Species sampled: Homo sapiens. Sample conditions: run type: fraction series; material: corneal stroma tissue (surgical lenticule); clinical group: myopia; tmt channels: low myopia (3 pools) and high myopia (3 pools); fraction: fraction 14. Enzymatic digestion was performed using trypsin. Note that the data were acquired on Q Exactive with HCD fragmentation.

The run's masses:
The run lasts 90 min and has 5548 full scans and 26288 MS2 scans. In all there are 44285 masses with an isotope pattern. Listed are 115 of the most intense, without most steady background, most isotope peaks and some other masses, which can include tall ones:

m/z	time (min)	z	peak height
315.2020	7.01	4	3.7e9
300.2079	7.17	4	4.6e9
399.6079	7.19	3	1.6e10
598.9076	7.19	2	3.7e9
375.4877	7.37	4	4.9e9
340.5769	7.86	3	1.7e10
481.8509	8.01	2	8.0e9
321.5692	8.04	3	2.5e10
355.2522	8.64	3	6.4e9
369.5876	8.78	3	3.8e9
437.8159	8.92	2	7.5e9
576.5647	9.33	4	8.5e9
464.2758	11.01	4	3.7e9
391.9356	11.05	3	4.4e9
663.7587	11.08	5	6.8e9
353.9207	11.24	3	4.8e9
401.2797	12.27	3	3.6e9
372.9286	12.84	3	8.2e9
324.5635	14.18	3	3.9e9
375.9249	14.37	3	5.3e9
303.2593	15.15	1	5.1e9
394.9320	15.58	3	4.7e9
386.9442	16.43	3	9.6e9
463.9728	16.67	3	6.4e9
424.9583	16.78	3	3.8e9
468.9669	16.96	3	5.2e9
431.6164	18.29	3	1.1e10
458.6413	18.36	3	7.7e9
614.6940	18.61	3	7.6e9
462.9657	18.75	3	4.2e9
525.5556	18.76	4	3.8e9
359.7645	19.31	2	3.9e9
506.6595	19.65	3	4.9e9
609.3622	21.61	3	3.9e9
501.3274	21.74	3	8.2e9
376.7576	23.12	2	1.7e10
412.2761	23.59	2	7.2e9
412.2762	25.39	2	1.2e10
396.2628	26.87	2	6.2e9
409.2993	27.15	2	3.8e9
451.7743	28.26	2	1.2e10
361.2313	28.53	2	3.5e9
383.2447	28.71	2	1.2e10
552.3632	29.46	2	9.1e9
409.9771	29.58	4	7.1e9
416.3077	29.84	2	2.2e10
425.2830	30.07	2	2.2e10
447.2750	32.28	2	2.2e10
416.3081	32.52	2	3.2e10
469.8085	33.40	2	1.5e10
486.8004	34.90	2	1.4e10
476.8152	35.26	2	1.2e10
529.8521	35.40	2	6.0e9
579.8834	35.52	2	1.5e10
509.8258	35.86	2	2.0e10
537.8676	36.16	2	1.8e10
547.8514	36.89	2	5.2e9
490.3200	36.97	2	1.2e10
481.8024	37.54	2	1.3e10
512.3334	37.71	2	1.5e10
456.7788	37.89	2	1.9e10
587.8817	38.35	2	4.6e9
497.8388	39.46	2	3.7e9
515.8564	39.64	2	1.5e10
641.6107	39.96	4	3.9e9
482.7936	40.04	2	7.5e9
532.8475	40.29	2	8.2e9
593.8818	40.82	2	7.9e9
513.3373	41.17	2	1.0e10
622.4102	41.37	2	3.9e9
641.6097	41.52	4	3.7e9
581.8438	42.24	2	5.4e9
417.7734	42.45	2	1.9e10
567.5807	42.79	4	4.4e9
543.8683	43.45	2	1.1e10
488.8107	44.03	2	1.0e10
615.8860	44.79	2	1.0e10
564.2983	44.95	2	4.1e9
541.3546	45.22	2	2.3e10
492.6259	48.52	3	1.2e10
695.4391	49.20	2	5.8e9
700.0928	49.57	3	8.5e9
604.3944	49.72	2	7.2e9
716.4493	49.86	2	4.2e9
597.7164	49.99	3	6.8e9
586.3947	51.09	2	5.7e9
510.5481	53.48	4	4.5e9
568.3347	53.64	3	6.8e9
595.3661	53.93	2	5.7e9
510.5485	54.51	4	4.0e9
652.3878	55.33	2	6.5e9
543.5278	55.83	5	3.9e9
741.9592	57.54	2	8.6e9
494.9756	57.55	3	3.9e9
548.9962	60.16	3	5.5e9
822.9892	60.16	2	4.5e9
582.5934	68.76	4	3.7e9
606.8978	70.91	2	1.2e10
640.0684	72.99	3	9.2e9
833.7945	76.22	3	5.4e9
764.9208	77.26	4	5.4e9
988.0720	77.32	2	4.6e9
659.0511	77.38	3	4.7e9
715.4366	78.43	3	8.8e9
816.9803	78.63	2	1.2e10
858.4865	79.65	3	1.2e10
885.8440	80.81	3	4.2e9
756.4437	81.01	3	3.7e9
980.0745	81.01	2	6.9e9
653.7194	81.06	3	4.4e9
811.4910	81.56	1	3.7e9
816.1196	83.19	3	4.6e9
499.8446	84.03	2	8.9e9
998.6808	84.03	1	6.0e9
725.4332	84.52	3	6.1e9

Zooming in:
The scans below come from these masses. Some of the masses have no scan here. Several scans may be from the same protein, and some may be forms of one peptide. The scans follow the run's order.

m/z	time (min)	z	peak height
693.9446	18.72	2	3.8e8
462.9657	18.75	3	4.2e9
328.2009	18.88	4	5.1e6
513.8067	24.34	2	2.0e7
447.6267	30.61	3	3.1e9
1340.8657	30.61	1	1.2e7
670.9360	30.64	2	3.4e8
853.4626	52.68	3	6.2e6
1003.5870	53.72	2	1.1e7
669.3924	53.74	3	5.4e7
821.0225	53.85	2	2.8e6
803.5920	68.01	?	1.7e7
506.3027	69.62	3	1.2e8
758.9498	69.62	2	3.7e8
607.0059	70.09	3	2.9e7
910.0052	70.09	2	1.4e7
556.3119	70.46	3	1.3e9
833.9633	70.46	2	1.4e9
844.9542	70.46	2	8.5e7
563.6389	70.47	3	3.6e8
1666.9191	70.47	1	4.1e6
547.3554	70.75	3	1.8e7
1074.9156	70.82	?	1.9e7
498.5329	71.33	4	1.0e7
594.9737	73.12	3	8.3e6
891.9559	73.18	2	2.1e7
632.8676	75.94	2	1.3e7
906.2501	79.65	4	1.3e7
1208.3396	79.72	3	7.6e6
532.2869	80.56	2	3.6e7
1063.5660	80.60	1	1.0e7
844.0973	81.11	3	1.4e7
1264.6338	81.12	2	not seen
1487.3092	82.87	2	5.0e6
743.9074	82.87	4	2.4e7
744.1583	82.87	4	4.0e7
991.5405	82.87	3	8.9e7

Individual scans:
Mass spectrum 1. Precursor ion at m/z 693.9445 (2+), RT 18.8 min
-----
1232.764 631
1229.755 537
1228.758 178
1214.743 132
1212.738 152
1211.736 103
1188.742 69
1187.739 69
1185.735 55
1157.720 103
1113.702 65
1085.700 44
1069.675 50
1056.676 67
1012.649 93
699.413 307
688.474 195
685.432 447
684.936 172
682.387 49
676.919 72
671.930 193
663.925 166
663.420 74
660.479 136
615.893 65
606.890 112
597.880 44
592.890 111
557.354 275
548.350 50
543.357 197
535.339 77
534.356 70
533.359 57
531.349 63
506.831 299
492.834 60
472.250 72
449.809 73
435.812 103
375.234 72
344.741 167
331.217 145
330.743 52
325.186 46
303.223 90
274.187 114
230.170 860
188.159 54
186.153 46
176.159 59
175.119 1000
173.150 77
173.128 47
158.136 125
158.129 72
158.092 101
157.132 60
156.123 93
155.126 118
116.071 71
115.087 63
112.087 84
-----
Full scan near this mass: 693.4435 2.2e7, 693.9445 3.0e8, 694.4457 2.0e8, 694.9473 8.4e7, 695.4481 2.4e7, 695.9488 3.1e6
Annotated peaks: immonium R-NH3 = 112.087 | y1-NH3 = 158.092 | y1 = 175.119 | tag ion = 230.170 | y2 = 274.187 | a1 = 303.223 | int PLN = 325.186 | b1 = 331.217 | y3 = 375.234 | b4(2+) = 449.809 | y4-NH3 = 472.250 | b5(2+) = 506.831 | b6-H2O(2+) = 548.350 | b6(2+) = 557.354 | b7-H2O(2+) = 597.880 | b7(2+) = 606.890 | a2 = 660.479 | y6-NH3 = 682.387 | parent-H2O(2+) = 684.936 | parent-NH3(2+) = 685.432 | b2 = 688.474 | y6 = 699.413 | b5 = 1012.649 | y7 = 1056.676 | a6 = 1085.700 | b6 = 1113.702
Rank 1: (+229.16)-TK(+229.16)PLNTVR - 99%
Protein: Collagen alpha-1(XII) chain (COL12A1, Q99715)

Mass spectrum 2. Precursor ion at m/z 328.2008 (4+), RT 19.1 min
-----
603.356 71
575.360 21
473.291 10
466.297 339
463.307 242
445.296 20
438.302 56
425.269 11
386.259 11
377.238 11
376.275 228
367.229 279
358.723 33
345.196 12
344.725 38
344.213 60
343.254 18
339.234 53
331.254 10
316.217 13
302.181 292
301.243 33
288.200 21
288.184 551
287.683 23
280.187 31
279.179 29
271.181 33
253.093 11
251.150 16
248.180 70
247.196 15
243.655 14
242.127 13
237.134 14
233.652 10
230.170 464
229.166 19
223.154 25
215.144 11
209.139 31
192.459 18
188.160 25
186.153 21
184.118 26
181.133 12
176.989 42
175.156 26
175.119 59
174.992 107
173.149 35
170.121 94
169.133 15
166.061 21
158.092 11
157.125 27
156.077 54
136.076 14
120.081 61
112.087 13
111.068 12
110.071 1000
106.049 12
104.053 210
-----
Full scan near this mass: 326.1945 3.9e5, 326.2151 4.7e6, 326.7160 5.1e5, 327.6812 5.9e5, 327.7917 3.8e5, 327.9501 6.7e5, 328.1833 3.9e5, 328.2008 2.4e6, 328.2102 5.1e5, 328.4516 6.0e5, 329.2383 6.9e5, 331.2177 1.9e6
Annotated peaks: immonium M = 104.053 | immonium H = 110.071 | b1(2+) = 184.118 | int VH-CO = 209.139 | y2-H2O(2+) = 223.154 | tag ion = 230.170 | b2(2+) = 233.652 | int VH = 237.134 | int HL = 251.150 | b3(2+) = 302.181 | a1 = 339.234 | b4(2+) = 358.723 | b1 = 367.229 | y1 = 376.275 | a2 = 438.302 | y2-H2O = 445.296 | y2 = 463.307 | b2 = 466.297 | a3 = 575.360 | b3 = 603.356
Rank 1: (+229.16)-HVHLMSK(+229.16) - 98%
Protein: 1-phosphatidylinositol 4,5-bisphosphate phosphodiesterase delta-1 (PLCD1, P51178)

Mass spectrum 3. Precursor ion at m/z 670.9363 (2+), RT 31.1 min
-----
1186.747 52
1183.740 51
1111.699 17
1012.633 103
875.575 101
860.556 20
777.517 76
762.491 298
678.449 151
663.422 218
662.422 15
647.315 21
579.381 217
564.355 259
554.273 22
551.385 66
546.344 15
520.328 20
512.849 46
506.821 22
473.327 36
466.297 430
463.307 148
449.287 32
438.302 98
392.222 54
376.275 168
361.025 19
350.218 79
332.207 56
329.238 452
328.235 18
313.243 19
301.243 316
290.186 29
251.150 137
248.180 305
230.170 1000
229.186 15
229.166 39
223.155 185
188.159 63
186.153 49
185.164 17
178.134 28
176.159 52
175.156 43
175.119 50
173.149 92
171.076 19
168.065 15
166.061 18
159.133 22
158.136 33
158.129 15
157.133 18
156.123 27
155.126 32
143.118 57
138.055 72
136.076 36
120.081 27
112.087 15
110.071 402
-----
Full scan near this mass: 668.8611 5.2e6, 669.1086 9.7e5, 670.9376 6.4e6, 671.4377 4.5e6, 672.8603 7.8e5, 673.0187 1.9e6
Annotated peaks: immonium H = 110.071 | int HI-CO = 223.155 | tag ion = 230.170 | int HI = 251.150 | a1 = 301.243 | b1 = 329.238 | int HIV = 350.218 | y1 = 376.275 | a2 = 438.302 | int HIVV = 449.287 | y2 = 463.307 | b2 = 466.297 | y7(2+) = 506.821 | y3-H2O = 546.344 | a3 = 551.385 | y3 = 564.355 | b3 = 579.381 | parent-NH3(2+) = 662.422 | y4 = 663.422 | b4 = 678.449 | y5 = 762.491 | b5 = 777.517 | b6-H2O = 860.556 | y6 = 875.575 | y7 = 1012.633
Rank 1: (+229.16)-VHIVVTSK(+229.16) - 99%
Protein: Collagen alpha-1(XII) chain (COL12A1, Q99715)

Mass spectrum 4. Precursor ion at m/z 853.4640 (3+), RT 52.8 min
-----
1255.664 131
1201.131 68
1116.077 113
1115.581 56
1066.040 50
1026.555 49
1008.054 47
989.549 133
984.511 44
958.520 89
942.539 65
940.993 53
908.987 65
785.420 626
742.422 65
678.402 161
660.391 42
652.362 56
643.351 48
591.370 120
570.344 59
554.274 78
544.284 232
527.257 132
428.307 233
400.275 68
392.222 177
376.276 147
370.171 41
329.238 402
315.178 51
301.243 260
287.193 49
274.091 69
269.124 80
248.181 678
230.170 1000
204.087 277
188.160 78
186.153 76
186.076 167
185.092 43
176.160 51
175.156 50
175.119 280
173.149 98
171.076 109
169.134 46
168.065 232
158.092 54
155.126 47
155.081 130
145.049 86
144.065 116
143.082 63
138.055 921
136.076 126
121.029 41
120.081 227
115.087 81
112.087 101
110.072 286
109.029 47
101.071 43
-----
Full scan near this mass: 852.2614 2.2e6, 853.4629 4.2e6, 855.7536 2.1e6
Annotated peaks: immonium R-NH3 = 112.087 | immonium Y = 136.076 | y1-NH3 = 158.092 | y1 = 175.119 | tag ion = 230.170 | int PGN = 269.124 | a1 = 301.243 | int GTR = 315.178 | b1 = 329.238 | int PGNT = 370.171 | b2 = 428.307 | y5-NH3 = 527.257 | y5 = 544.284 | b3 = 591.370 | y6 = 643.351 | b10(2+) = 652.362 | b4-H2O = 660.391 | b4 = 678.402 | y7 = 742.422 | y15(2+) = 785.420 | b15(2+) = 908.987 | y18(2+) = 940.993 | y9 = 942.539 | b16(2+) = 958.520 | y19(2+) = 984.511 | b7 = 989.549 | b17(2+) = 1008.054 | y20(2+) = 1066.040 | y21(2+) = 1115.581 | y21(2+) iso1 = 1116.077 | y12 = 1255.664
Rank 1: (+229.16)-VVYSPVDGTRPSESIVVPGNTR - 99%
Protein: Collagen alpha-1(XII) chain (COL12A1, Q99715)

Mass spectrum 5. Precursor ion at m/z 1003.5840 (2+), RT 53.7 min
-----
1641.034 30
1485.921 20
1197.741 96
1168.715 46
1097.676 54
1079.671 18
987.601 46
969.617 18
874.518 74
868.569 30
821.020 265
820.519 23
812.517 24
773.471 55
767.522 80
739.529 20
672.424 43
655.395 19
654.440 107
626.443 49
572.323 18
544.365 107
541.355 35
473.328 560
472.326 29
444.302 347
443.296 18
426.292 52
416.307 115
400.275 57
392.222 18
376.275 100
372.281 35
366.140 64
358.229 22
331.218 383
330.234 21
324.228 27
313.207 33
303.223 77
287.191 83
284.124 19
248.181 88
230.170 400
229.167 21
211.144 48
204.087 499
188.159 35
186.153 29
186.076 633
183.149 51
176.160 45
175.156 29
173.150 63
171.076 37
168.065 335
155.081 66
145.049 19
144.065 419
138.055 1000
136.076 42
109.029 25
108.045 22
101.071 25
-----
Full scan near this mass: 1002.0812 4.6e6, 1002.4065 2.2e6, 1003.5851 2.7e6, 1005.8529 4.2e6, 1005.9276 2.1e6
Annotated peaks: immonium Q = 101.071 | ox HexNAc fragment = 138.055 | ox HexNAc fragment = 144.065 | ox HexNAc-2H2O = 168.065 | int LP-CO = 183.149 | ox HexNAc-H2O = 186.076 | ox HexNAc = 204.087 | int LP = 211.144 | tag ion = 230.170 | a1 = 303.223 | int LPI = 324.228 | b1 = 331.218 | ox HexHexNAc = 366.140 | y1 = 376.275 | a2 = 416.307 | b2-H2O = 426.292 | b2 = 444.302 | y2 = 473.328 | b3 = 541.355 | y3 = 544.365 | a4 = 626.443 | b4 = 654.440 | y4-NH3 = 655.395 | y4 = 672.424 | a5 = 739.529 | b5 = 767.522 | y5 = 773.471 | Y0(2+) = 821.020 | b6 = 868.569 | y6 = 874.518 | b7 = 969.617 | y7 = 987.601 | b8-H2O = 1079.671 | b8 = 1097.676 | b9 = 1168.715 | y9 = 1197.741 | Y0 = 1641.034
Rank 1: (+229.16)-TLPILTTQAPK(+229.16), carrying O-linked sugar of composition HexNAc1Hex1 (+365.132 Da) at an undetermined site - 90%
Protein: Collagen alpha-1(XII) chain (COL12A1, Q99715)

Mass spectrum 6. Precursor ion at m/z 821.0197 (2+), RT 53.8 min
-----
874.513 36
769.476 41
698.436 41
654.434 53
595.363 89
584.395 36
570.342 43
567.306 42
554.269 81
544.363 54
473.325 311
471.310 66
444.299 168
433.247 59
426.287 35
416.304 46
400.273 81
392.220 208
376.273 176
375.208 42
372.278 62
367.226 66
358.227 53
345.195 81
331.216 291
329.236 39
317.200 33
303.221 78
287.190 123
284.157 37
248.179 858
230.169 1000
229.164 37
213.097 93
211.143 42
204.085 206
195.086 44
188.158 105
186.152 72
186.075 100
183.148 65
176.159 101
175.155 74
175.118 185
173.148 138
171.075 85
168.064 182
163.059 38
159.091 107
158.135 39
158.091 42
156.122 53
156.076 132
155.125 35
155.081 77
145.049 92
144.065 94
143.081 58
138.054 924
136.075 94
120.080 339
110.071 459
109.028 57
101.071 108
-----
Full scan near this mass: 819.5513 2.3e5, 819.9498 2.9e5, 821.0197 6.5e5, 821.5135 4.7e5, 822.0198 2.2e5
Annotated peaks: immonium Q = 101.071 | tag ion = 230.169 | a1 = 303.221 | b1 = 331.216 | y1 = 376.273 | a2 = 416.304 | b2-H2O = 426.287 | b2 = 444.299 | y2 = 473.325 | y3 = 544.363 | b4 = 654.434 | y6 = 874.513
Rank 1: (+229.16)-TLPILTTQAPK(+229.16) - 90%
Protein: Collagen alpha-1(XII) chain (COL12A1, Q99715)

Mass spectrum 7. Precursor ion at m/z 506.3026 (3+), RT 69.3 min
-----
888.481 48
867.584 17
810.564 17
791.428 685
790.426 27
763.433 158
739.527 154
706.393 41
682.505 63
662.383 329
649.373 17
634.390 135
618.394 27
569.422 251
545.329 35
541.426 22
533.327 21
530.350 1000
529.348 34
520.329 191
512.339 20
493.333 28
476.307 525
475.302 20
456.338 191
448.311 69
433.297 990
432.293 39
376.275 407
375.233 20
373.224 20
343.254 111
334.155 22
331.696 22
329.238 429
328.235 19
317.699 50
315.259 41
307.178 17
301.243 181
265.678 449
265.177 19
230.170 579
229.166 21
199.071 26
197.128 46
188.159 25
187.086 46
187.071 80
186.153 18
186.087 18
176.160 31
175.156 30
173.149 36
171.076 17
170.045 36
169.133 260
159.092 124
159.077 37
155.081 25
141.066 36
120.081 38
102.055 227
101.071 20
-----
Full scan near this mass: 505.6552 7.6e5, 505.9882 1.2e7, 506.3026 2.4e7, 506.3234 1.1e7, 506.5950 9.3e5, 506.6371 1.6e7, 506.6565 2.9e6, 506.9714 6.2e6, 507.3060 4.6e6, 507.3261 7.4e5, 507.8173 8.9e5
Annotated peaks: immonium E = 102.055 | immonium F = 120.081 | int PG = 155.081 | immonium W = 159.092 | int PV-CO = 169.133 | int PV = 197.128 | tag ion = 230.170 | y3(2+) = 265.678 | a1 = 301.243 | b1 = 329.238 | int FW = 334.155 | y1 = 376.275 | y2 = 433.297 | a2 = 448.311 | b2 = 476.307 | y3-H2O = 512.339 | y3 = 530.350 | a3 = 634.390 | b3 = 662.383 | a4 = 763.433 | b4 = 791.428 | b5 = 888.481
Rank 1: (+229.16)-VFWEPVPGK(+229.16) - 99%
Protein: Collagen alpha-1(XII) chain (COL12A1, Q99715)

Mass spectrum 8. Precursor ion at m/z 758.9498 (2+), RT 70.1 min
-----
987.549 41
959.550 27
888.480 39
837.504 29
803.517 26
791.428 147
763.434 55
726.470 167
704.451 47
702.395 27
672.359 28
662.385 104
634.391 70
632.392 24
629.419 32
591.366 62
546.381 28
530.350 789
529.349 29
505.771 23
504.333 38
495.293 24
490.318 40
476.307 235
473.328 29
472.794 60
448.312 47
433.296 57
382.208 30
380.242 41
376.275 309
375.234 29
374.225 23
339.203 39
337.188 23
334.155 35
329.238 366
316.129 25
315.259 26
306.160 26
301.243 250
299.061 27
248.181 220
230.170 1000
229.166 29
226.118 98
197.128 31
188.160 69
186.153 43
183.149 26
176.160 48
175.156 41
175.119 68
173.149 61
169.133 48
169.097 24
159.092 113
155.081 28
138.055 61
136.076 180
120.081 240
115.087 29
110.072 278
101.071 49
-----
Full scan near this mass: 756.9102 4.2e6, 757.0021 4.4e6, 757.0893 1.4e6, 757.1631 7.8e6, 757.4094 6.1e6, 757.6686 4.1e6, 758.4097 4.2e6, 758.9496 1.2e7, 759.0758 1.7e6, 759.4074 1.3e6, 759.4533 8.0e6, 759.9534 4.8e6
Same neutral mass as scan 7, in a different charge state. The peaks in common include scan 7's b1, b2, b3, b4, b5, y1, y2 and y3.
Annotated peaks: immonium F = 120.081 | int PG = 155.081 | immonium W = 159.092 | int PV-CO = 169.133 | int PV = 197.128 | tag ion = 230.170 | a1 = 301.243 | int FW-CO = 306.160 | int WE = 316.129 | b1 = 329.238 | int FW = 334.155 | y1 = 376.275 | y2 = 433.296 | a2 = 448.312 | b2 = 476.307 | y3 = 530.350 | y4 = 629.419 | a3 = 634.391 | b3 = 662.385 | y5 = 726.470 | a4 = 763.434 | b4 = 791.428 | y6-H2O = 837.504 | b5 = 888.480 | a6 = 959.550 | b6 = 987.549
Rank 1: (+229.16)-VFWEPVPGK(+229.16) - 99%
Protein: Collagen alpha-1(XII) chain (COL12A1, Q99715)

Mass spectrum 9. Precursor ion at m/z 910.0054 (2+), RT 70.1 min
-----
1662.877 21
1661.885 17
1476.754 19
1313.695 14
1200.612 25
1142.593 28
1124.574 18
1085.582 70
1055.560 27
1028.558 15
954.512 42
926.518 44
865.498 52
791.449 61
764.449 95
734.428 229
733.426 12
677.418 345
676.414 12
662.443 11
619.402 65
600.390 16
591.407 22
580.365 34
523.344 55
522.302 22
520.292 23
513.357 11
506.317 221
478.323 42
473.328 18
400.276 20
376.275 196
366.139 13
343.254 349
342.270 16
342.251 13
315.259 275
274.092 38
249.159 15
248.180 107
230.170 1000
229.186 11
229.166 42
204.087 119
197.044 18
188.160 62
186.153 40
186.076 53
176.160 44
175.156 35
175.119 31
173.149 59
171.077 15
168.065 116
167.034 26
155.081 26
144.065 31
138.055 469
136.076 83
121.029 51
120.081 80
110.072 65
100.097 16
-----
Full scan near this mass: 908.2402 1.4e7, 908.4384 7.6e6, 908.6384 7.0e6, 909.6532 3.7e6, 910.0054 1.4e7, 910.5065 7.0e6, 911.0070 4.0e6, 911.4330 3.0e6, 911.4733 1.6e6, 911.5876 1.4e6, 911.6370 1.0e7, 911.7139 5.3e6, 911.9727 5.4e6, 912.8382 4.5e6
Annotated peaks: immonium F = 120.081 | immonium Y = 136.076 | int PG = 155.081 | tag ion = 230.170 | a1 = 315.259 | b1 = 343.254 | y1 = 376.275 | a2 = 478.323 | b2 = 506.317 | y2 = 523.344 | y3 = 580.365 | a3 = 591.407 | b3 = 619.402 | y4 = 677.418 | b4 = 734.428 | y5 = 764.449 | b5 = 791.449 | y6 = 865.498 | a6 = 926.518 | b6 = 954.512 | y7 = 1028.558 | b7 = 1055.560 | y8 = 1085.582 | b8-H2O = 1124.574 | b8 = 1142.593 | y9 = 1200.612 | y10 = 1313.695 | y11 = 1476.754
Rank 1: (+229.16)-IYLDGYTSPGFK(+229.16) - 99%
Protein: Collagen alpha-1(XII) chain (COL12A1, Q99715)

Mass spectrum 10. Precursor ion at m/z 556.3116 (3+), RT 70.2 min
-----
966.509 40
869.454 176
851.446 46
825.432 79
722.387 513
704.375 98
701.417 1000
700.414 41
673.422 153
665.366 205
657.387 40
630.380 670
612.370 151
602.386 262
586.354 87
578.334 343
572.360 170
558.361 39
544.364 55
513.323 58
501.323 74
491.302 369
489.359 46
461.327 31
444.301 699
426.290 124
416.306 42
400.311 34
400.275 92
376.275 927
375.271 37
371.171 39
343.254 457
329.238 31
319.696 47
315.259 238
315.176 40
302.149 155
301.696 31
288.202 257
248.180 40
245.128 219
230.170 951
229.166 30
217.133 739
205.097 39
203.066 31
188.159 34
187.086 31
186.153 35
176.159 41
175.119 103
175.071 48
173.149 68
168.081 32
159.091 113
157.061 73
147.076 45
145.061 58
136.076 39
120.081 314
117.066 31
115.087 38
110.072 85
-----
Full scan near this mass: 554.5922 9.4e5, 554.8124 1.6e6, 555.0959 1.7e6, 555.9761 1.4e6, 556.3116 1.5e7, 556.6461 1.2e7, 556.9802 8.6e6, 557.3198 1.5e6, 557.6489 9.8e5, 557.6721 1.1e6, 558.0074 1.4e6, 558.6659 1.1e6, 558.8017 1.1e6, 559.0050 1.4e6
Annotated peaks: int GS-CO = 117.066 | immonium F = 120.081 | int GS = 145.061 | int SS-CO = 147.076 | int SS-H2O = 157.061 | immonium W = 159.091 | int SS = 175.071 | int SD = 203.066 | int FG = 205.097 | int PF-CO = 217.133 | tag ion = 230.170 | int PF = 245.128 | int PFG = 302.149 | a1 = 315.259 | b1 = 343.254 | y1 = 376.275 | a2 = 416.306 | b2-H2O = 426.290 | b2 = 444.301 | y2 = 491.302 | y3 = 578.334 | a3 = 602.386 | b3-H2O = 612.370 | b3 = 630.380 | y4 = 665.366 | a4 = 673.422 | b4 = 701.417 | y5-H2O = 704.375 | y5 = 722.387 | y6-H2O = 851.446 | y6 = 869.454 | y7 = 966.509
Rank 1: (+229.16)-ITWAPFGSSDK(+229.16) - 99%
Protein: Collagen alpha-1(XII) chain (COL12A1, Q99715)

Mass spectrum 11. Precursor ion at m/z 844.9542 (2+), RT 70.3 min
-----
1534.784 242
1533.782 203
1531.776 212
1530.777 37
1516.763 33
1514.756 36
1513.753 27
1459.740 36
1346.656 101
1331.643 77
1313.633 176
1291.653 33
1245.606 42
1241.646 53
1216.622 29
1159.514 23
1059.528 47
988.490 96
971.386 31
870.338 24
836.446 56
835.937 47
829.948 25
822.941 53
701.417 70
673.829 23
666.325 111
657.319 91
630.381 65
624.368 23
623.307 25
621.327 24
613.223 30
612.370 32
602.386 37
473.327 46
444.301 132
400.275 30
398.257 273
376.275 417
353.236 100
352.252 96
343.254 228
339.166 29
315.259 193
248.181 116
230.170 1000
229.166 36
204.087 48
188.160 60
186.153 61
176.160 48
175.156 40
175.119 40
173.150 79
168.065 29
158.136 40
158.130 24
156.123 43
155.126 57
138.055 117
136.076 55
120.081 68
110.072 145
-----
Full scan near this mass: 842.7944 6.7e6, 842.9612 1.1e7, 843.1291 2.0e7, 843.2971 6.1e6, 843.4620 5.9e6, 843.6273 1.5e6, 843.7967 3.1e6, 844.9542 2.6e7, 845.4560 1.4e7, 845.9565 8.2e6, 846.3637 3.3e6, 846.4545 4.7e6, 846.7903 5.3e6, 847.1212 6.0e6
Compared with scan 10, this peptide measures about 21.98 Da heavier. The peaks in common include scan 10's b1, b2, b3, b4 and y1. Moved by the same mass: that scan's y7 to 988.490.
Annotated peaks: immonium F = 120.081 | tag ion = 230.170 | a1 = 315.259 | b1 = 343.254 | y1 = 376.275 | b2 = 444.301 | a3 = 602.386 | b3-H2O = 612.370 | int PFGSSD(+21.98) = 613.223 | y9(2+) = 623.307 | b3 = 630.381 | y10(2+) = 673.829 | b4 = 701.417 | parent-NH3(2+) = 836.446 | y7 = 988.490 | y8 = 1059.528 | y9 = 1245.606 | b10 = 1313.633 | y10 = 1346.656
Rank 1: (+229.16)-ITWAPFGSSDK(+229.16) with a sodium ion in place of a proton (+21.982 Da); the site is not settled - 90%
Protein: Collagen alpha-1(XII) chain (COL12A1, Q99715)

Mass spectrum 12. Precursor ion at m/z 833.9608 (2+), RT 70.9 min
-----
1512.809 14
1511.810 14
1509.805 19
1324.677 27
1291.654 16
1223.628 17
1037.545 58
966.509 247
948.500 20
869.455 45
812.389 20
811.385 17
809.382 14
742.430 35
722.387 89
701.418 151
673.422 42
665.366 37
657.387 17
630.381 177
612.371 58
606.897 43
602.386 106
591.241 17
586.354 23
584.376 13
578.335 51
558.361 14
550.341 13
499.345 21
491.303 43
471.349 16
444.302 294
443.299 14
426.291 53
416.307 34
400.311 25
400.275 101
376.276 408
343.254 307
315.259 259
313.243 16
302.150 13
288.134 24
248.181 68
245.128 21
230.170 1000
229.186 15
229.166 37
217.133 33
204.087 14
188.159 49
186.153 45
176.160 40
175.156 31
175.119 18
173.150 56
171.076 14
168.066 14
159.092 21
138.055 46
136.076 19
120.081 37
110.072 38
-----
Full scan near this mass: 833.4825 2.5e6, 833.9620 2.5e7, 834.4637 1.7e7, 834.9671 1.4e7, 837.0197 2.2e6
The same neutral mass as scan 10, in a different charge state. The peaks in common include scan 10's b4, y1, y2, y3, y4, y5, y6 and y7.
Annotated peaks: immonium F = 120.081 | immonium W = 159.092 | int PF-CO = 217.133 | tag ion = 230.170 | int PF = 245.128 | int TW = 288.134 | int PFG = 302.150 | a1 = 315.259 | b1 = 343.254 | y1 = 376.276 | a2 = 416.307 | b2-H2O = 426.291 | b2 = 444.302 | y2 = 491.303 | y3 = 578.335 | int PFGSSD = 591.241 | a3 = 602.386 | b3-H2O = 612.371 | b3 = 630.381 | y4 = 665.366 | a4 = 673.422 | b4 = 701.418 | y5 = 722.387 | y6 = 869.455 | y7-H2O = 948.500 | y7 = 966.509 | y8 = 1037.545 | y9 = 1223.628 | b10 = 1291.654 | y10 = 1324.677
Rank 1: (+229.16)-ITWAPFGSSDK(+229.16) - 99%
Protein: Collagen alpha-1(XII) chain (COL12A1, Q99715)

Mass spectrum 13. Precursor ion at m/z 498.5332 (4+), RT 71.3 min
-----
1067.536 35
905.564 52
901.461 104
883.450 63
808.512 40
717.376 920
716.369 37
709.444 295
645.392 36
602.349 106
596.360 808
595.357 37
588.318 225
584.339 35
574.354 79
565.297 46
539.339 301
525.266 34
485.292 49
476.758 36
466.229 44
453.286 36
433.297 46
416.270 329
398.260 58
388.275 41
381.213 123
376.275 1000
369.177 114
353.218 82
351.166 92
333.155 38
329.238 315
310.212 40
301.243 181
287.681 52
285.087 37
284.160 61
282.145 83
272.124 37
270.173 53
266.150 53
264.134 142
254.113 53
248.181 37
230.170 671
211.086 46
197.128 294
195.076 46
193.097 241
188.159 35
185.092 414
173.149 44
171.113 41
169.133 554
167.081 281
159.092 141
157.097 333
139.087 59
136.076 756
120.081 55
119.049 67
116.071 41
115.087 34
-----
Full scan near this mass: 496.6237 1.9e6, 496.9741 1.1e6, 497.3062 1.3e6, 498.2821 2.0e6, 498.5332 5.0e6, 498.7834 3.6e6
Annotated peaks: immonium Y = 136.076 | int PS-CO = 157.097 | immonium W = 159.092 | int PS-H2O = 167.081 | int PV-CO = 169.133 | int LG = 171.113 | int PS = 185.092 | int PV = 197.128 | tag ion = 230.170 | int SPS-H2O = 254.113 | int PSP-H2O = 264.134 | int SPV-H2O = 266.150 | y2(2+) = 270.173 | int SPS = 272.124 | int PSP = 282.145 | int SPV = 284.160 | a1 = 301.243 | int PVL = 310.212 | b1 = 329.238 | int PSPS = 369.177 | y1 = 376.275 | int PSPV = 381.213 | a2 = 388.275 | b2-H2O = 398.260 | b2 = 416.270 | y6(2+) = 453.286 | int PSPSP = 466.229 | y2 = 539.339 | int PSPSPV = 565.297 | a3 = 574.354 | b3-H2O = 584.339 | y3 = 596.360 | b3 = 602.349 | y4 = 709.444 | b4 = 717.376 | y5 = 808.512 | b6-H2O = 883.450 | b6 = 901.461 | y6 = 905.564 | b8-H2O = 1067.536
Rank 1: (+229.16)-VSWDPSPSPVLGYK(+229.16) as its M+1 isotope - 99%
Protein: Collagen alpha-1(XII) chain (COL12A1, Q99715)

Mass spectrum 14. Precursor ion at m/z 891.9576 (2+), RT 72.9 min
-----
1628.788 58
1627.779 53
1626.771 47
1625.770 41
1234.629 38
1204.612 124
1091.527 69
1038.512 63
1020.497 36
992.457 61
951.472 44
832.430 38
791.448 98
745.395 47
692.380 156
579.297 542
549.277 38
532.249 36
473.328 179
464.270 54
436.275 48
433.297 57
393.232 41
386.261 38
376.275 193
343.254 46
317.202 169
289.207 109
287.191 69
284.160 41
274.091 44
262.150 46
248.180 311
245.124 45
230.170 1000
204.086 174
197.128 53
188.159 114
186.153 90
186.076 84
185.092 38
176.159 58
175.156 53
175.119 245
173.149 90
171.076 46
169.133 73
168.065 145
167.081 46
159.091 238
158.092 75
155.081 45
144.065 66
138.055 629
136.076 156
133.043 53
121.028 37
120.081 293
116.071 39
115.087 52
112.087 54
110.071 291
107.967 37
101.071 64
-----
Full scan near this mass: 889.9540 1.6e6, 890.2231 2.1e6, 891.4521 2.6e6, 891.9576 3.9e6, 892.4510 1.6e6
Annotated peaks: immonium R-NH3 = 112.087 | immonium F = 120.081 | immonium C(cam) = 133.043 | y1-NH3 = 158.092 | immonium W = 159.091 | y1 = 175.119 | tag ion = 230.170 | y2-NH3 = 245.124 | y2 = 262.150 | int SPV = 284.160 | a1 = 289.207 | b1 = 317.202 | a2 = 436.275 | b2 = 464.270 | y4-NH3 = 532.249 | y4 = 549.277 | b3 = 579.297 | b4 = 692.380 | y6 = 745.395 | b5 = 791.448 | y7 = 832.430 | b6 = 951.472 | y8 = 992.457 | b7-H2O = 1020.497 | b7 = 1038.512 | y9 = 1091.527 | y10 = 1204.612 | b9 = 1234.629
Rank 1: (+229.16)-SFDIVC(+57.02)SPVWTSR - 99%
Protein: Collagen alpha-1(XII) chain (COL12A1, Q99715)

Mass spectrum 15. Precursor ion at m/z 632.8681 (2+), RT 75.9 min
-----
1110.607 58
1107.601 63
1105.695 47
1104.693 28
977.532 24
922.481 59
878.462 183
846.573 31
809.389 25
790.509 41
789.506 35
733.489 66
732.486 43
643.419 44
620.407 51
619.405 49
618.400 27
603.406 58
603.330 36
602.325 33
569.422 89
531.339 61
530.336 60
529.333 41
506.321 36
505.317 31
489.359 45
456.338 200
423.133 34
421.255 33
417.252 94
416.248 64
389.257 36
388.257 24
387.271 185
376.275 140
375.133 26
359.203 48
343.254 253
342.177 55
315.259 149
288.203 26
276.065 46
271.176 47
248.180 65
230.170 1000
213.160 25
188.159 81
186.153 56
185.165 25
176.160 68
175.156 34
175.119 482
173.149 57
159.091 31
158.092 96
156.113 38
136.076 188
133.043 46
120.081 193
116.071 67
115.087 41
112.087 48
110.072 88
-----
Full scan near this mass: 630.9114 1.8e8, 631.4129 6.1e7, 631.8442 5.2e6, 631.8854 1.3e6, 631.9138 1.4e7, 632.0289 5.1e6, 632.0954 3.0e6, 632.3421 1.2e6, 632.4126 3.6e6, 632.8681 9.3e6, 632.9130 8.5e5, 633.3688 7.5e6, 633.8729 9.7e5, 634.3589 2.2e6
Annotated peaks: immonium R-NH3 = 112.087 | immonium F = 120.081 | immonium C(cam) = 133.043 | y1-NH3 = 158.092 | y1 = 175.119 | tag ion = 230.170 | y2-NH3 = 271.176 | y2 = 288.203 | a1 = 315.259 | b1 = 343.254 | int C(+57.02)DV = 375.133 | y3 = 387.271 | int FC(+57.02)D = 423.133 | b2 = 456.338 | b3 = 603.406 | y6 = 809.389 | b5 = 878.462 | y7 = 922.481 | b6 = 977.532
Rank 1: (+229.16)-ILFC(+57.02)DVLR - 99%
Protein: 1-phosphatidylinositol 4,5-bisphosphate phosphodiesterase delta-1 (PLCD1, P51178)

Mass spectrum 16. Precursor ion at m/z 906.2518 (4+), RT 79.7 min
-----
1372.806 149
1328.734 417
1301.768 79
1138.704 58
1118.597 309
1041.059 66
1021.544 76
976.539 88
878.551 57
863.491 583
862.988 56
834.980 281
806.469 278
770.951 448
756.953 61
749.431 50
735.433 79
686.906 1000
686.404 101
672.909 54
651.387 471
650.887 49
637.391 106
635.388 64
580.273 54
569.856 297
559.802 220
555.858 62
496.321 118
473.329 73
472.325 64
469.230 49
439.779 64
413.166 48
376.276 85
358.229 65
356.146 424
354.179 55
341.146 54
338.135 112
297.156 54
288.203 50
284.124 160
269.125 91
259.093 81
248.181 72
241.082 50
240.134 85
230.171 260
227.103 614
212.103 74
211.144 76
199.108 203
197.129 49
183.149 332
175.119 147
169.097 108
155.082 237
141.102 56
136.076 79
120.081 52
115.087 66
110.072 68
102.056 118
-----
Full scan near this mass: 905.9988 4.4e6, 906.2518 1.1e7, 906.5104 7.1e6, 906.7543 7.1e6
Annotated peaks: immonium E = 102.056 | immonium F = 120.081 | immonium Y = 136.076 | int AP-CO = 141.102 | int GP = 155.082 | int AP = 169.097 | y1 = 175.119 | int PI-CO = 183.149 | int VP = 197.129 | int PE-CO = 199.108 | int PI = 211.144 | int GGP = 212.103 | int PE = 227.103 | tag ion = 230.171 | int APA = 240.134 | int EE-H2O = 241.082 | int EE = 259.093 | int PGN = 269.125 | int GPE = 284.124 | y2 = 288.203 | int PAAG = 297.156 | int PEE-H2O = 338.135 | int GGPE = 341.146 | int PAAGG = 354.179 | int PEE = 356.146 | b1 = 358.229 | int GPEE = 413.166 | b3(2+) = 439.779 | int PEEL = 469.230 | y4 = 472.325 | b4(2+) = 496.321 | y10(2+) = 559.802 | b5(2+) = 569.856 | y5 = 635.388 | b6(2+) = 651.387 | b7(2+) = 686.906 | b8(2+) = 735.433 | y6 = 749.431 | b9(2+) = 770.951 | b10(2+) = 806.469 | b11(2+) = 834.980 | b12(2+) = 863.491 | b3 = 878.551 | b14(2+) = 976.539 | y9 = 1021.544 | b15(2+) = 1041.059 | y10 = 1118.597 | b5 = 1138.704 | b6 = 1301.768 | y12 = 1328.734 | b7 = 1372.806
Rank 1: (+229.16)-QYK(+229.16)LFYAPAAGGPEELVPIPGNTNYAILR as its M+1 isotope - 99%
Protein: Collagen alpha-1(XII) chain (COL12A1, Q99715)

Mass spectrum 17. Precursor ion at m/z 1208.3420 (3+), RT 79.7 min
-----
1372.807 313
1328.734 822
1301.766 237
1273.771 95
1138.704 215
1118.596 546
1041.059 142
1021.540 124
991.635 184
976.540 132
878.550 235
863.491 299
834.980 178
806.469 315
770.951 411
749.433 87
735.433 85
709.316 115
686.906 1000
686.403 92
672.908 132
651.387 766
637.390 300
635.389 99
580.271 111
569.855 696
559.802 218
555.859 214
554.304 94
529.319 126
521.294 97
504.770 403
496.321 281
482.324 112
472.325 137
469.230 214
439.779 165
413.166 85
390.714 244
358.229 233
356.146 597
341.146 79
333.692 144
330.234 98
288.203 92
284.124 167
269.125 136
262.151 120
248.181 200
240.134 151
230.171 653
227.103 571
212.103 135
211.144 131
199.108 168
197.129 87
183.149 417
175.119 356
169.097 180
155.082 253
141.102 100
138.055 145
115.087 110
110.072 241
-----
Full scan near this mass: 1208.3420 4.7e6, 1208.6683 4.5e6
Annotated peaks: int AP-CO = 141.102 | int GP = 155.082 | int AP = 169.097 | y1 = 175.119 | int PI-CO = 183.149 | int VP = 197.129 | int PE-CO = 199.108 | int PI = 211.144 | int GGP = 212.103 | int PE = 227.103 | tag ion = 230.171 | int APA = 240.134 | int PGN = 269.125 | int GPE = 284.124 | y2 = 288.203 | a1 = 330.234 | int GGPE = 341.146 | int PEE = 356.146 | b1 = 358.229 | int GPEE = 413.166 | b3(2+) = 439.779 | int PEEL = 469.230 | y4 = 472.325 | b4(2+) = 496.321 | b2 = 521.294 | y10(2+) = 559.802 | b5(2+) = 569.855 | y5 = 635.389 | b6(2+) = 651.387 | b7(2+) = 686.906 | b8(2+) = 735.433 | y6 = 749.433 | b9(2+) = 770.951 | b10(2+) = 806.469 | b11(2+) = 834.980 | b12(2+) = 863.491 | b3 = 878.550 | b14(2+) = 976.540 | b4 = 991.635 | y9 = 1021.540 | b15(2+) = 1041.059 | y10 = 1118.596 | b5 = 1138.704 | a6 = 1273.771 | b6 = 1301.766 | y12 = 1328.734 | b7 = 1372.807
Rank 1: (+229.16)-QYK(+229.16)LFYAPAAGGPEELVPIPGNTNYAILR as its M+2 isotope - 99%
Protein: Collagen alpha-1(XII) chain (COL12A1, Q99715)

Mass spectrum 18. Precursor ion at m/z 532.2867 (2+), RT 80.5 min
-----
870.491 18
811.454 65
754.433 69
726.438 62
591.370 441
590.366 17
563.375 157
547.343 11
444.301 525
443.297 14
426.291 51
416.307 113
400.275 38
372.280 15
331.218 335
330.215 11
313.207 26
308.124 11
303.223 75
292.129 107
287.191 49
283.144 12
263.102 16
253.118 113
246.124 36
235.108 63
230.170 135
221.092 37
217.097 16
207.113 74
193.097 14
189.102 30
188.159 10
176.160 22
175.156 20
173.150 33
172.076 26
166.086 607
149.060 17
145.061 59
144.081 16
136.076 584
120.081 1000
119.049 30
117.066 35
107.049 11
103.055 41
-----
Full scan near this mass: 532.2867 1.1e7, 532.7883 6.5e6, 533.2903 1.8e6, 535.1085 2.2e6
Annotated peaks: int GS-CO = 117.066 | immonium F = 120.081 | immonium Y = 136.076 | int GS = 145.061 | y1 = 166.086 | int YG-CO = 193.097 | int YG = 221.092 | tag ion = 230.170 | y2-H2O = 235.108 | y2 = 253.118 | y3-H2O = 292.129 | a1 = 303.223 | int YGS = 308.124 | b1 = 331.218 | a2 = 416.307 | b2-H2O = 426.291 | b2 = 444.301 | a3 = 563.375 | b3 = 591.370 | a4 = 726.438 | b4 = 754.433 | b5 = 811.454
Rank 1: (+229.16)-TLFYGSF - 99%
Protein: Collagen alpha-1(XII) chain (COL12A1, Q99715)

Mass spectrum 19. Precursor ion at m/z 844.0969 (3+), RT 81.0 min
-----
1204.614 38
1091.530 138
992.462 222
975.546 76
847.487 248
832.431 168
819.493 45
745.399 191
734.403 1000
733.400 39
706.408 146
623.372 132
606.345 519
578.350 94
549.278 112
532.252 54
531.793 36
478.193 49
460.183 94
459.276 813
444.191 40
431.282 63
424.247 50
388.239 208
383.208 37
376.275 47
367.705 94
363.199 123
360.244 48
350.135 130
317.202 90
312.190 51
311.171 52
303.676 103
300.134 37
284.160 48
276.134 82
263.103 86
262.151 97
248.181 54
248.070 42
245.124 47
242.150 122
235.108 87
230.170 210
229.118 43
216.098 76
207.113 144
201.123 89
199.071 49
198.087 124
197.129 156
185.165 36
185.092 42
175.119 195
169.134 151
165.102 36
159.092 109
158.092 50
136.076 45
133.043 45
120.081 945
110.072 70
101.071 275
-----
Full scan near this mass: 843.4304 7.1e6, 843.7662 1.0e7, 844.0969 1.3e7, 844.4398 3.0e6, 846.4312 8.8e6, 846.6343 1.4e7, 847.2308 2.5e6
Annotated peaks: immonium Q = 101.071 | immonium F = 120.081 | immonium C(cam) = 133.043 | y1-NH3 = 158.092 | immonium W = 159.092 | int PV-CO = 169.134 | y1 = 175.119 | int SP = 185.092 | int PV = 197.129 | int QS-H2O = 198.087 | int DI-CO = 201.123 | int SF-CO = 207.113 | int QS = 216.098 | int DI = 229.118 | tag ion = 230.170 | int SF = 235.108 | int QI = 242.150 | y2-NH3 = 245.124 | int C(+57.02)S = 248.070 | y2 = 262.151 | int FD = 263.103 | int FQ = 276.134 | int SPV = 284.160 | b1 = 317.202 | int SFD = 350.135 | a2 = 360.244 | y3 = 363.199 | int PVW = 383.208 | b2 = 388.239 | a3 = 431.282 | int VC(+57.02)SP = 444.191 | b3 = 459.276 | int QSFD = 478.193 | y4-NH3 = 532.252 | y4 = 549.278 | a4 = 578.350 | b4 = 606.345 | a5 = 706.408 | b5 = 734.403 | y6 = 745.399 | a6 = 819.493 | y7 = 832.431 | b6 = 847.487 | b7 = 975.546 | y8 = 992.462 | y9 = 1091.530 | y10 = 1204.614
Rank 1: (+229.16)-SAAFQIQSFDIVC(+57.02)SPVWTSR as its M+2 isotope - 99%
Protein: Collagen alpha-1(XII) chain (COL12A1, Q99715)

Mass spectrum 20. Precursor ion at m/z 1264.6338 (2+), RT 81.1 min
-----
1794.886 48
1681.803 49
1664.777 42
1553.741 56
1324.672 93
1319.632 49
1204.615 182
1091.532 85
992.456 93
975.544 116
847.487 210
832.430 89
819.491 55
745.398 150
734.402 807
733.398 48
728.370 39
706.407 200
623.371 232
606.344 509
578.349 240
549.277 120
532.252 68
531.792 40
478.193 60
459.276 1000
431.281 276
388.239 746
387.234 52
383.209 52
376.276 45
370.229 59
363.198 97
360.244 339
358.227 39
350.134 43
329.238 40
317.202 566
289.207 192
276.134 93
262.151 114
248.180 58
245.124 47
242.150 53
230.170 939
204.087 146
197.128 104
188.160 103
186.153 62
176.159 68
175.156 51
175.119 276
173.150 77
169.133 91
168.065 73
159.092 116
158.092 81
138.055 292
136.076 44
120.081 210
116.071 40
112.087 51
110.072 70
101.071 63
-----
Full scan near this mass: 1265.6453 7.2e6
Relative to scan 14, the neutral mass is about 745.35 Da heavier. Recurring here: scan 14's y1, y2, y4, y6, y7, y8, y9 and y10. Shifted by that mass: scan 14's b3 to 1324.672 (b10 here).
Annotated peaks: immonium Q = 101.071 | immonium R-NH3 = 112.087 | immonium F = 120.081 | y1-NH3 = 158.092 | immonium W = 159.092 | int PV-CO = 169.133 | y1 = 175.119 | int PV = 197.128 | tag ion = 230.170 | int QI = 242.150 | y2-NH3 = 245.124 | y2 = 262.151 | int FQ = 276.134 | a1 = 289.207 | b1 = 317.202 | int SFD = 350.134 | a2 = 360.244 | y3 = 363.198 | b2-H2O = 370.229 | int PVW = 383.209 | b2 = 388.239 | a3 = 431.281 | b3 = 459.276 | int QSFD = 478.193 | y4-NH3 = 532.252 | y4 = 549.277 | a4 = 578.349 | b4 = 606.344 | a5 = 706.407 | y6-NH3 = 728.370 | b5 = 734.402 | y6 = 745.398 | a6 = 819.491 | y7 = 832.430 | b6 = 847.487 | b7 = 975.544 | y8 = 992.456 | y9 = 1091.532 | y10 = 1204.615 | y11 = 1319.632 | b10 = 1324.672 | y13 = 1553.741 | y14-NH3 = 1664.777 | y14 = 1681.803 | y15 = 1794.886
Rank 1: (+229.16)-SAAFQIQSFDIVC(+57.02)SPVWTSR - 90%
Protein: Collagen alpha-1(XII) chain (COL12A1, Q99715)

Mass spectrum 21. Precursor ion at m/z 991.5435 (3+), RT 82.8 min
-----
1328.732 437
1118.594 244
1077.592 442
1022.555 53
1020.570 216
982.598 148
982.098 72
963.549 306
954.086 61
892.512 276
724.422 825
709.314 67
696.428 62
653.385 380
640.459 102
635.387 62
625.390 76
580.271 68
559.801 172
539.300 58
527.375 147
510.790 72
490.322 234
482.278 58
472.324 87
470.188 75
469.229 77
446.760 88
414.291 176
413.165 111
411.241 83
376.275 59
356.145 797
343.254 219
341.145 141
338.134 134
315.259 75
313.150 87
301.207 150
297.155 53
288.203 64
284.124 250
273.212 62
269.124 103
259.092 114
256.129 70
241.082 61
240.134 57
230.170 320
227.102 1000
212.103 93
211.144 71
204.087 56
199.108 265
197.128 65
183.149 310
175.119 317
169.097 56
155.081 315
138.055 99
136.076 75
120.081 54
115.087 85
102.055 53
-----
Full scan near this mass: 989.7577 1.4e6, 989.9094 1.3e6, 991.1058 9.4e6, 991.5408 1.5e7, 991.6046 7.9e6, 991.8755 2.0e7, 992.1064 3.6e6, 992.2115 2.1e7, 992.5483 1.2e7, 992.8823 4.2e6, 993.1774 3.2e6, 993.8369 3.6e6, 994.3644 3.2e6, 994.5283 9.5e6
Annotated peaks: immonium E = 102.055 | immonium F = 120.081 | immonium Y = 136.076 | int GP = 155.081 | int AP = 169.097 | y1 = 175.119 | int PI-CO = 183.149 | int VP = 197.128 | int PE-CO = 199.108 | int PI = 211.144 | int GGP = 212.103 | int PE = 227.102 | tag ion = 230.170 | int APA = 240.134 | int EE-H2O = 241.082 | int EE = 259.092 | int PGN = 269.124 | int GPE = 284.124 | y2 = 288.203 | int PAAG = 297.155 | a1 = 315.259 | int PEE-H2O = 338.134 | int GGPE = 341.145 | b1 = 343.254 | int PEE = 356.145 | int GPEE = 413.165 | int PEEL = 469.229 | y4 = 472.324 | b2 = 490.322 | y10(2+) = 559.801 | a3 = 625.390 | y5 = 635.387 | b3 = 653.385 | a4 = 696.428 | b4 = 724.422 | b6 = 892.512 | b7 = 963.549 | b8 = 1020.570 | b9 = 1077.592 | y10 = 1118.594 | y12 = 1328.732
Rank 1: (+229.16)-LFYAPAAGGPEELVPIPGNTNYAILR - 99%
Protein: Collagen alpha-1(XII) chain (COL12A1, Q99715)

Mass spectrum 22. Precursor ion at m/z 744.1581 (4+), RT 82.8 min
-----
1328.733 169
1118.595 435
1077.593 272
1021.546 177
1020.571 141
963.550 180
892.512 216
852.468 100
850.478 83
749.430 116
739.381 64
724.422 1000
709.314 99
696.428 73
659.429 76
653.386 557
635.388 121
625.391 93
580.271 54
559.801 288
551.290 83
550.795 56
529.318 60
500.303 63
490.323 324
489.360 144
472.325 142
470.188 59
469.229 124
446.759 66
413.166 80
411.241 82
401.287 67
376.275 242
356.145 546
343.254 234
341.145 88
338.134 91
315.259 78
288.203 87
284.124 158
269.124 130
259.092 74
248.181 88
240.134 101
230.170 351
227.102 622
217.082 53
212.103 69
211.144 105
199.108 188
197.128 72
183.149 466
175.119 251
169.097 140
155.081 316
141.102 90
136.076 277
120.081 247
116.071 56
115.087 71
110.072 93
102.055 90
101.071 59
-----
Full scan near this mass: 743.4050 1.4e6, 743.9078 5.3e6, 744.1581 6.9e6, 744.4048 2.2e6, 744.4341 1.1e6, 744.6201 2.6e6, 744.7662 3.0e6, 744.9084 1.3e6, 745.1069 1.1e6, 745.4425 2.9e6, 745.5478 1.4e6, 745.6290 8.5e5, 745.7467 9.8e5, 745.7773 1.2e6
Annotated peaks: immonium E = 102.055 | immonium F = 120.081 | immonium Y = 136.076 | int AP-CO = 141.102 | int GP = 155.081 | int AP = 169.097 | y1 = 175.119 | int PI-CO = 183.149 | int VP = 197.128 | int PE-CO = 199.108 | int PI = 211.144 | int GGP = 212.103 | int PE = 227.102 | tag ion = 230.170 | int APA = 240.134 | int EE = 259.092 | int PGN = 269.124 | int GPE = 284.124 | y2 = 288.203 | a1 = 315.259 | int PEE-H2O = 338.134 | int GGPE = 341.145 | b1 = 343.254 | int PEE = 356.145 | y3 = 401.287 | int GPEE = 413.166 | int PEEL = 469.229 | y4 = 472.325 | b2 = 490.323 | y10-H2O(2+) = 550.795 | y10-NH3(2+) = 551.290 | y10(2+) = 559.801 | a3 = 625.391 | y5 = 635.388 | b3 = 653.386 | a4 = 696.428 | b4 = 724.422 | y6 = 749.430 | y7 = 850.478 | b6 = 892.512 | b7 = 963.550 | b8 = 1020.571 | y9 = 1021.546 | b9 = 1077.593 | y10 = 1118.595 | y12 = 1328.733
Rank 1: (+229.16)-LFYAPAAGGPEELVPIPGNTNYAILR as its M+1 isotope - 99%
Protein: Collagen alpha-1(XII) chain (COL12A1, Q99715)

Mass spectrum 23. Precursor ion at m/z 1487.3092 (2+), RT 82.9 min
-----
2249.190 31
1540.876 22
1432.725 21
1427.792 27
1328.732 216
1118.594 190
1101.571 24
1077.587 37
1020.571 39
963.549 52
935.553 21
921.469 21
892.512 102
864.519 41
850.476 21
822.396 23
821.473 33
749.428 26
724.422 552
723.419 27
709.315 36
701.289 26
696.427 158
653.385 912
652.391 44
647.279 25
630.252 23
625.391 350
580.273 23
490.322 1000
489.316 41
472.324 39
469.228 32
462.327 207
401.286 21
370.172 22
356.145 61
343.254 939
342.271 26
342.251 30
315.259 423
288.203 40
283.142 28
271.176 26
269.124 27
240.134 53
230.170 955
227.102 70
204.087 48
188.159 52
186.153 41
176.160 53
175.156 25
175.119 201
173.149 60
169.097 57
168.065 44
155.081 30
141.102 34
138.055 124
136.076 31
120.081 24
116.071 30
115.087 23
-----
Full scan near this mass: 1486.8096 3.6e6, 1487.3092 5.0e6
Annotated peaks: immonium F = 120.081 | immonium Y = 136.076 | int AP-CO = 141.102 | int GP = 155.081 | int AP = 169.097 | y1 = 175.119 | int PE = 227.102 | tag ion = 230.170 | int APA = 240.134 | int PGN = 269.124 | y2-NH3 = 271.176 | int AGGP = 283.142 | y2 = 288.203 | a1 = 315.259 | b1 = 343.254 | int PEE = 356.145 | int PGNT = 370.172 | y3 = 401.286 | a2 = 462.327 | int PEEL = 469.228 | y4 = 472.324 | b2 = 490.322 | a3 = 625.391 | int PGNTNY = 647.279 | b3 = 653.385 | a4 = 696.427 | b4 = 724.422 | y6 = 749.428 | b5 = 821.473 | y7 = 850.476 | a6 = 864.519 | b6 = 892.512 | a7 = 935.553 | b7 = 963.549 | b8 = 1020.571 | b9 = 1077.587 | y10-NH3 = 1101.571 | y10 = 1118.594 | y12 = 1328.732 | y13 = 1427.792 | b12 = 1432.725 | y14 = 1540.876 | y22 = 2249.190
Rank 1: (+229.16)-LFYAPAAGGPEELVPIPGNTNYAILR as its M+1 isotope - 99%
Protein: Collagen alpha-1(XII) chain (COL12A1, Q99715)

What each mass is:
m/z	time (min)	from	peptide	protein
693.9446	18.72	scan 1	(+229.16)-TK(+229.16)PLNTVR	COL12A1
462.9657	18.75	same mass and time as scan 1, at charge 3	(+229.16)-TK(+229.16)PLNTVR	COL12A1
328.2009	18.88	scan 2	(+229.16)-HVHLMSK(+229.16)	PLCD1
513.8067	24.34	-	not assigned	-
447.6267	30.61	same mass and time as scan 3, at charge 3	(+229.16)-VHIVVTSK(+229.16)	COL12A1
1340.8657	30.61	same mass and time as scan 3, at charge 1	(+229.16)-VHIVVTSK(+229.16)	COL12A1
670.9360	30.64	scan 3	(+229.16)-VHIVVTSK(+229.16)	COL12A1
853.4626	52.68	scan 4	(+229.16)-VVYSPVDGTRPSESIVVPGNTR	COL12A1
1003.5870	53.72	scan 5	(+229.16)-TLPILTTQAPK(+229.16) + O-linked sugar of composition HexNAc1Hex1 (+365.132 Da) (site open)	COL12A1
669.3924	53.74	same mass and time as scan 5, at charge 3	(+229.16)-TLPILTTQAPK(+229.16) plus O-linked sugar of composition HexNAc1Hex1 (+365.132 Da), site not determined	COL12A1
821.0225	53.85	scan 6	(+229.16)-TLPILTTQAPK(+229.16)	COL12A1
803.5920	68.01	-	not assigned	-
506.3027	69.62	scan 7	(+229.16)-VFWEPVPGK(+229.16)	COL12A1
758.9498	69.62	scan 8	(+229.16)-VFWEPVPGK(+229.16)	COL12A1
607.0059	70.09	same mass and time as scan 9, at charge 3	(+229.16)-IYLDGYTSPGFK(+229.16)	COL12A1
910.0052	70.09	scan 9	(+229.16)-IYLDGYTSPGFK(+229.16)	COL12A1
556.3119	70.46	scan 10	(+229.16)-ITWAPFGSSDK(+229.16)	COL12A1
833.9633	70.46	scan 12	(+229.16)-ITWAPFGSSDK(+229.16)	COL12A1
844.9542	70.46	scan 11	(+229.16)-ITWAPFGSSDK(+229.16) with a sodium ion in place of a proton (+21.982 Da); the site is not settled	COL12A1
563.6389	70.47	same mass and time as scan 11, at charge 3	(+229.16)-ITWAPFGSSDK(+229.16) and a sodium ion in place of a proton (+21.982 Da), position not fixed by the fragments	COL12A1
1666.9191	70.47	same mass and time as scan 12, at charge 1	(+229.16)-ITWAPFGSSDK(+229.16)	COL12A1
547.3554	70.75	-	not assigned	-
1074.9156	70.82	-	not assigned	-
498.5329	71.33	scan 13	(+229.16)-VSWDPSPSPVLGYK(+229.16) as its M+1 isotope	COL12A1
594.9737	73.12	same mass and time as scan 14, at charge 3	(+229.16)-SFDIVC(+57.02)SPVWTSR	COL12A1
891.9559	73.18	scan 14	(+229.16)-SFDIVC(+57.02)SPVWTSR	COL12A1
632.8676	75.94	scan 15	(+229.16)-ILFC(+57.02)DVLR	PLCD1
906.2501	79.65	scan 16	(+229.16)-QYK(+229.16)LFYAPAAGGPEELVPIPGNTNYAILR as its M+1 isotope	COL12A1
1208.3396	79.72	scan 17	(+229.16)-QYK(+229.16)LFYAPAAGGPEELVPIPGNTNYAILR as its M+2 isotope	COL12A1
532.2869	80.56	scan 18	(+229.16)-TLFYGSF	COL12A1
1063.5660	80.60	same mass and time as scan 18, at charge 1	(+229.16)-TLFYGSF	COL12A1
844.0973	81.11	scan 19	(+229.16)-SAAFQIQSFDIVC(+57.02)SPVWTSR as its M+2 isotope	COL12A1
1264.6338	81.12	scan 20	(+229.16)-SAAFQIQSFDIVC(+57.02)SPVWTSR	COL12A1
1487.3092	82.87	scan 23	(+229.16)-LFYAPAAGGPEELVPIPGNTNYAILR as its M+1 isotope	COL12A1
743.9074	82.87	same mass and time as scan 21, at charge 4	(+229.16)-LFYAPAAGGPEELVPIPGNTNYAILR	COL12A1
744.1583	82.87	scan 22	(+229.16)-LFYAPAAGGPEELVPIPGNTNYAILR as its M+1 isotope	COL12A1
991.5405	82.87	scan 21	(+229.16)-LFYAPAAGGPEELVPIPGNTNYAILR	COL12A1

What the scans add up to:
- Scans 1, 3, 4, 5, 6, 7, 8, 9, 10, 11, 12, 13, 14, 16, 17, 18, 19, 20, 21, 22 and 23: 13 peptides of Collagen alpha-1(XII) chain (COL12A1, Q99715). These scans cover residues 1584-1592, 1687-1697, 1743-1753, 1841-1848, 1873-1901, 1966-1987, 2134-2147, 2511-2522, 2642-2648, 2651-2658 and 2698-2717 of its 3063 residues.
- Scans 2 and 15: 2 peptides of 1-phosphatidylinositol 4,5-bisphosphate phosphodiesterase delta-1 (PLCD1, P51178). These scans cover residues 364-371 and 732-738 of its 756 residues.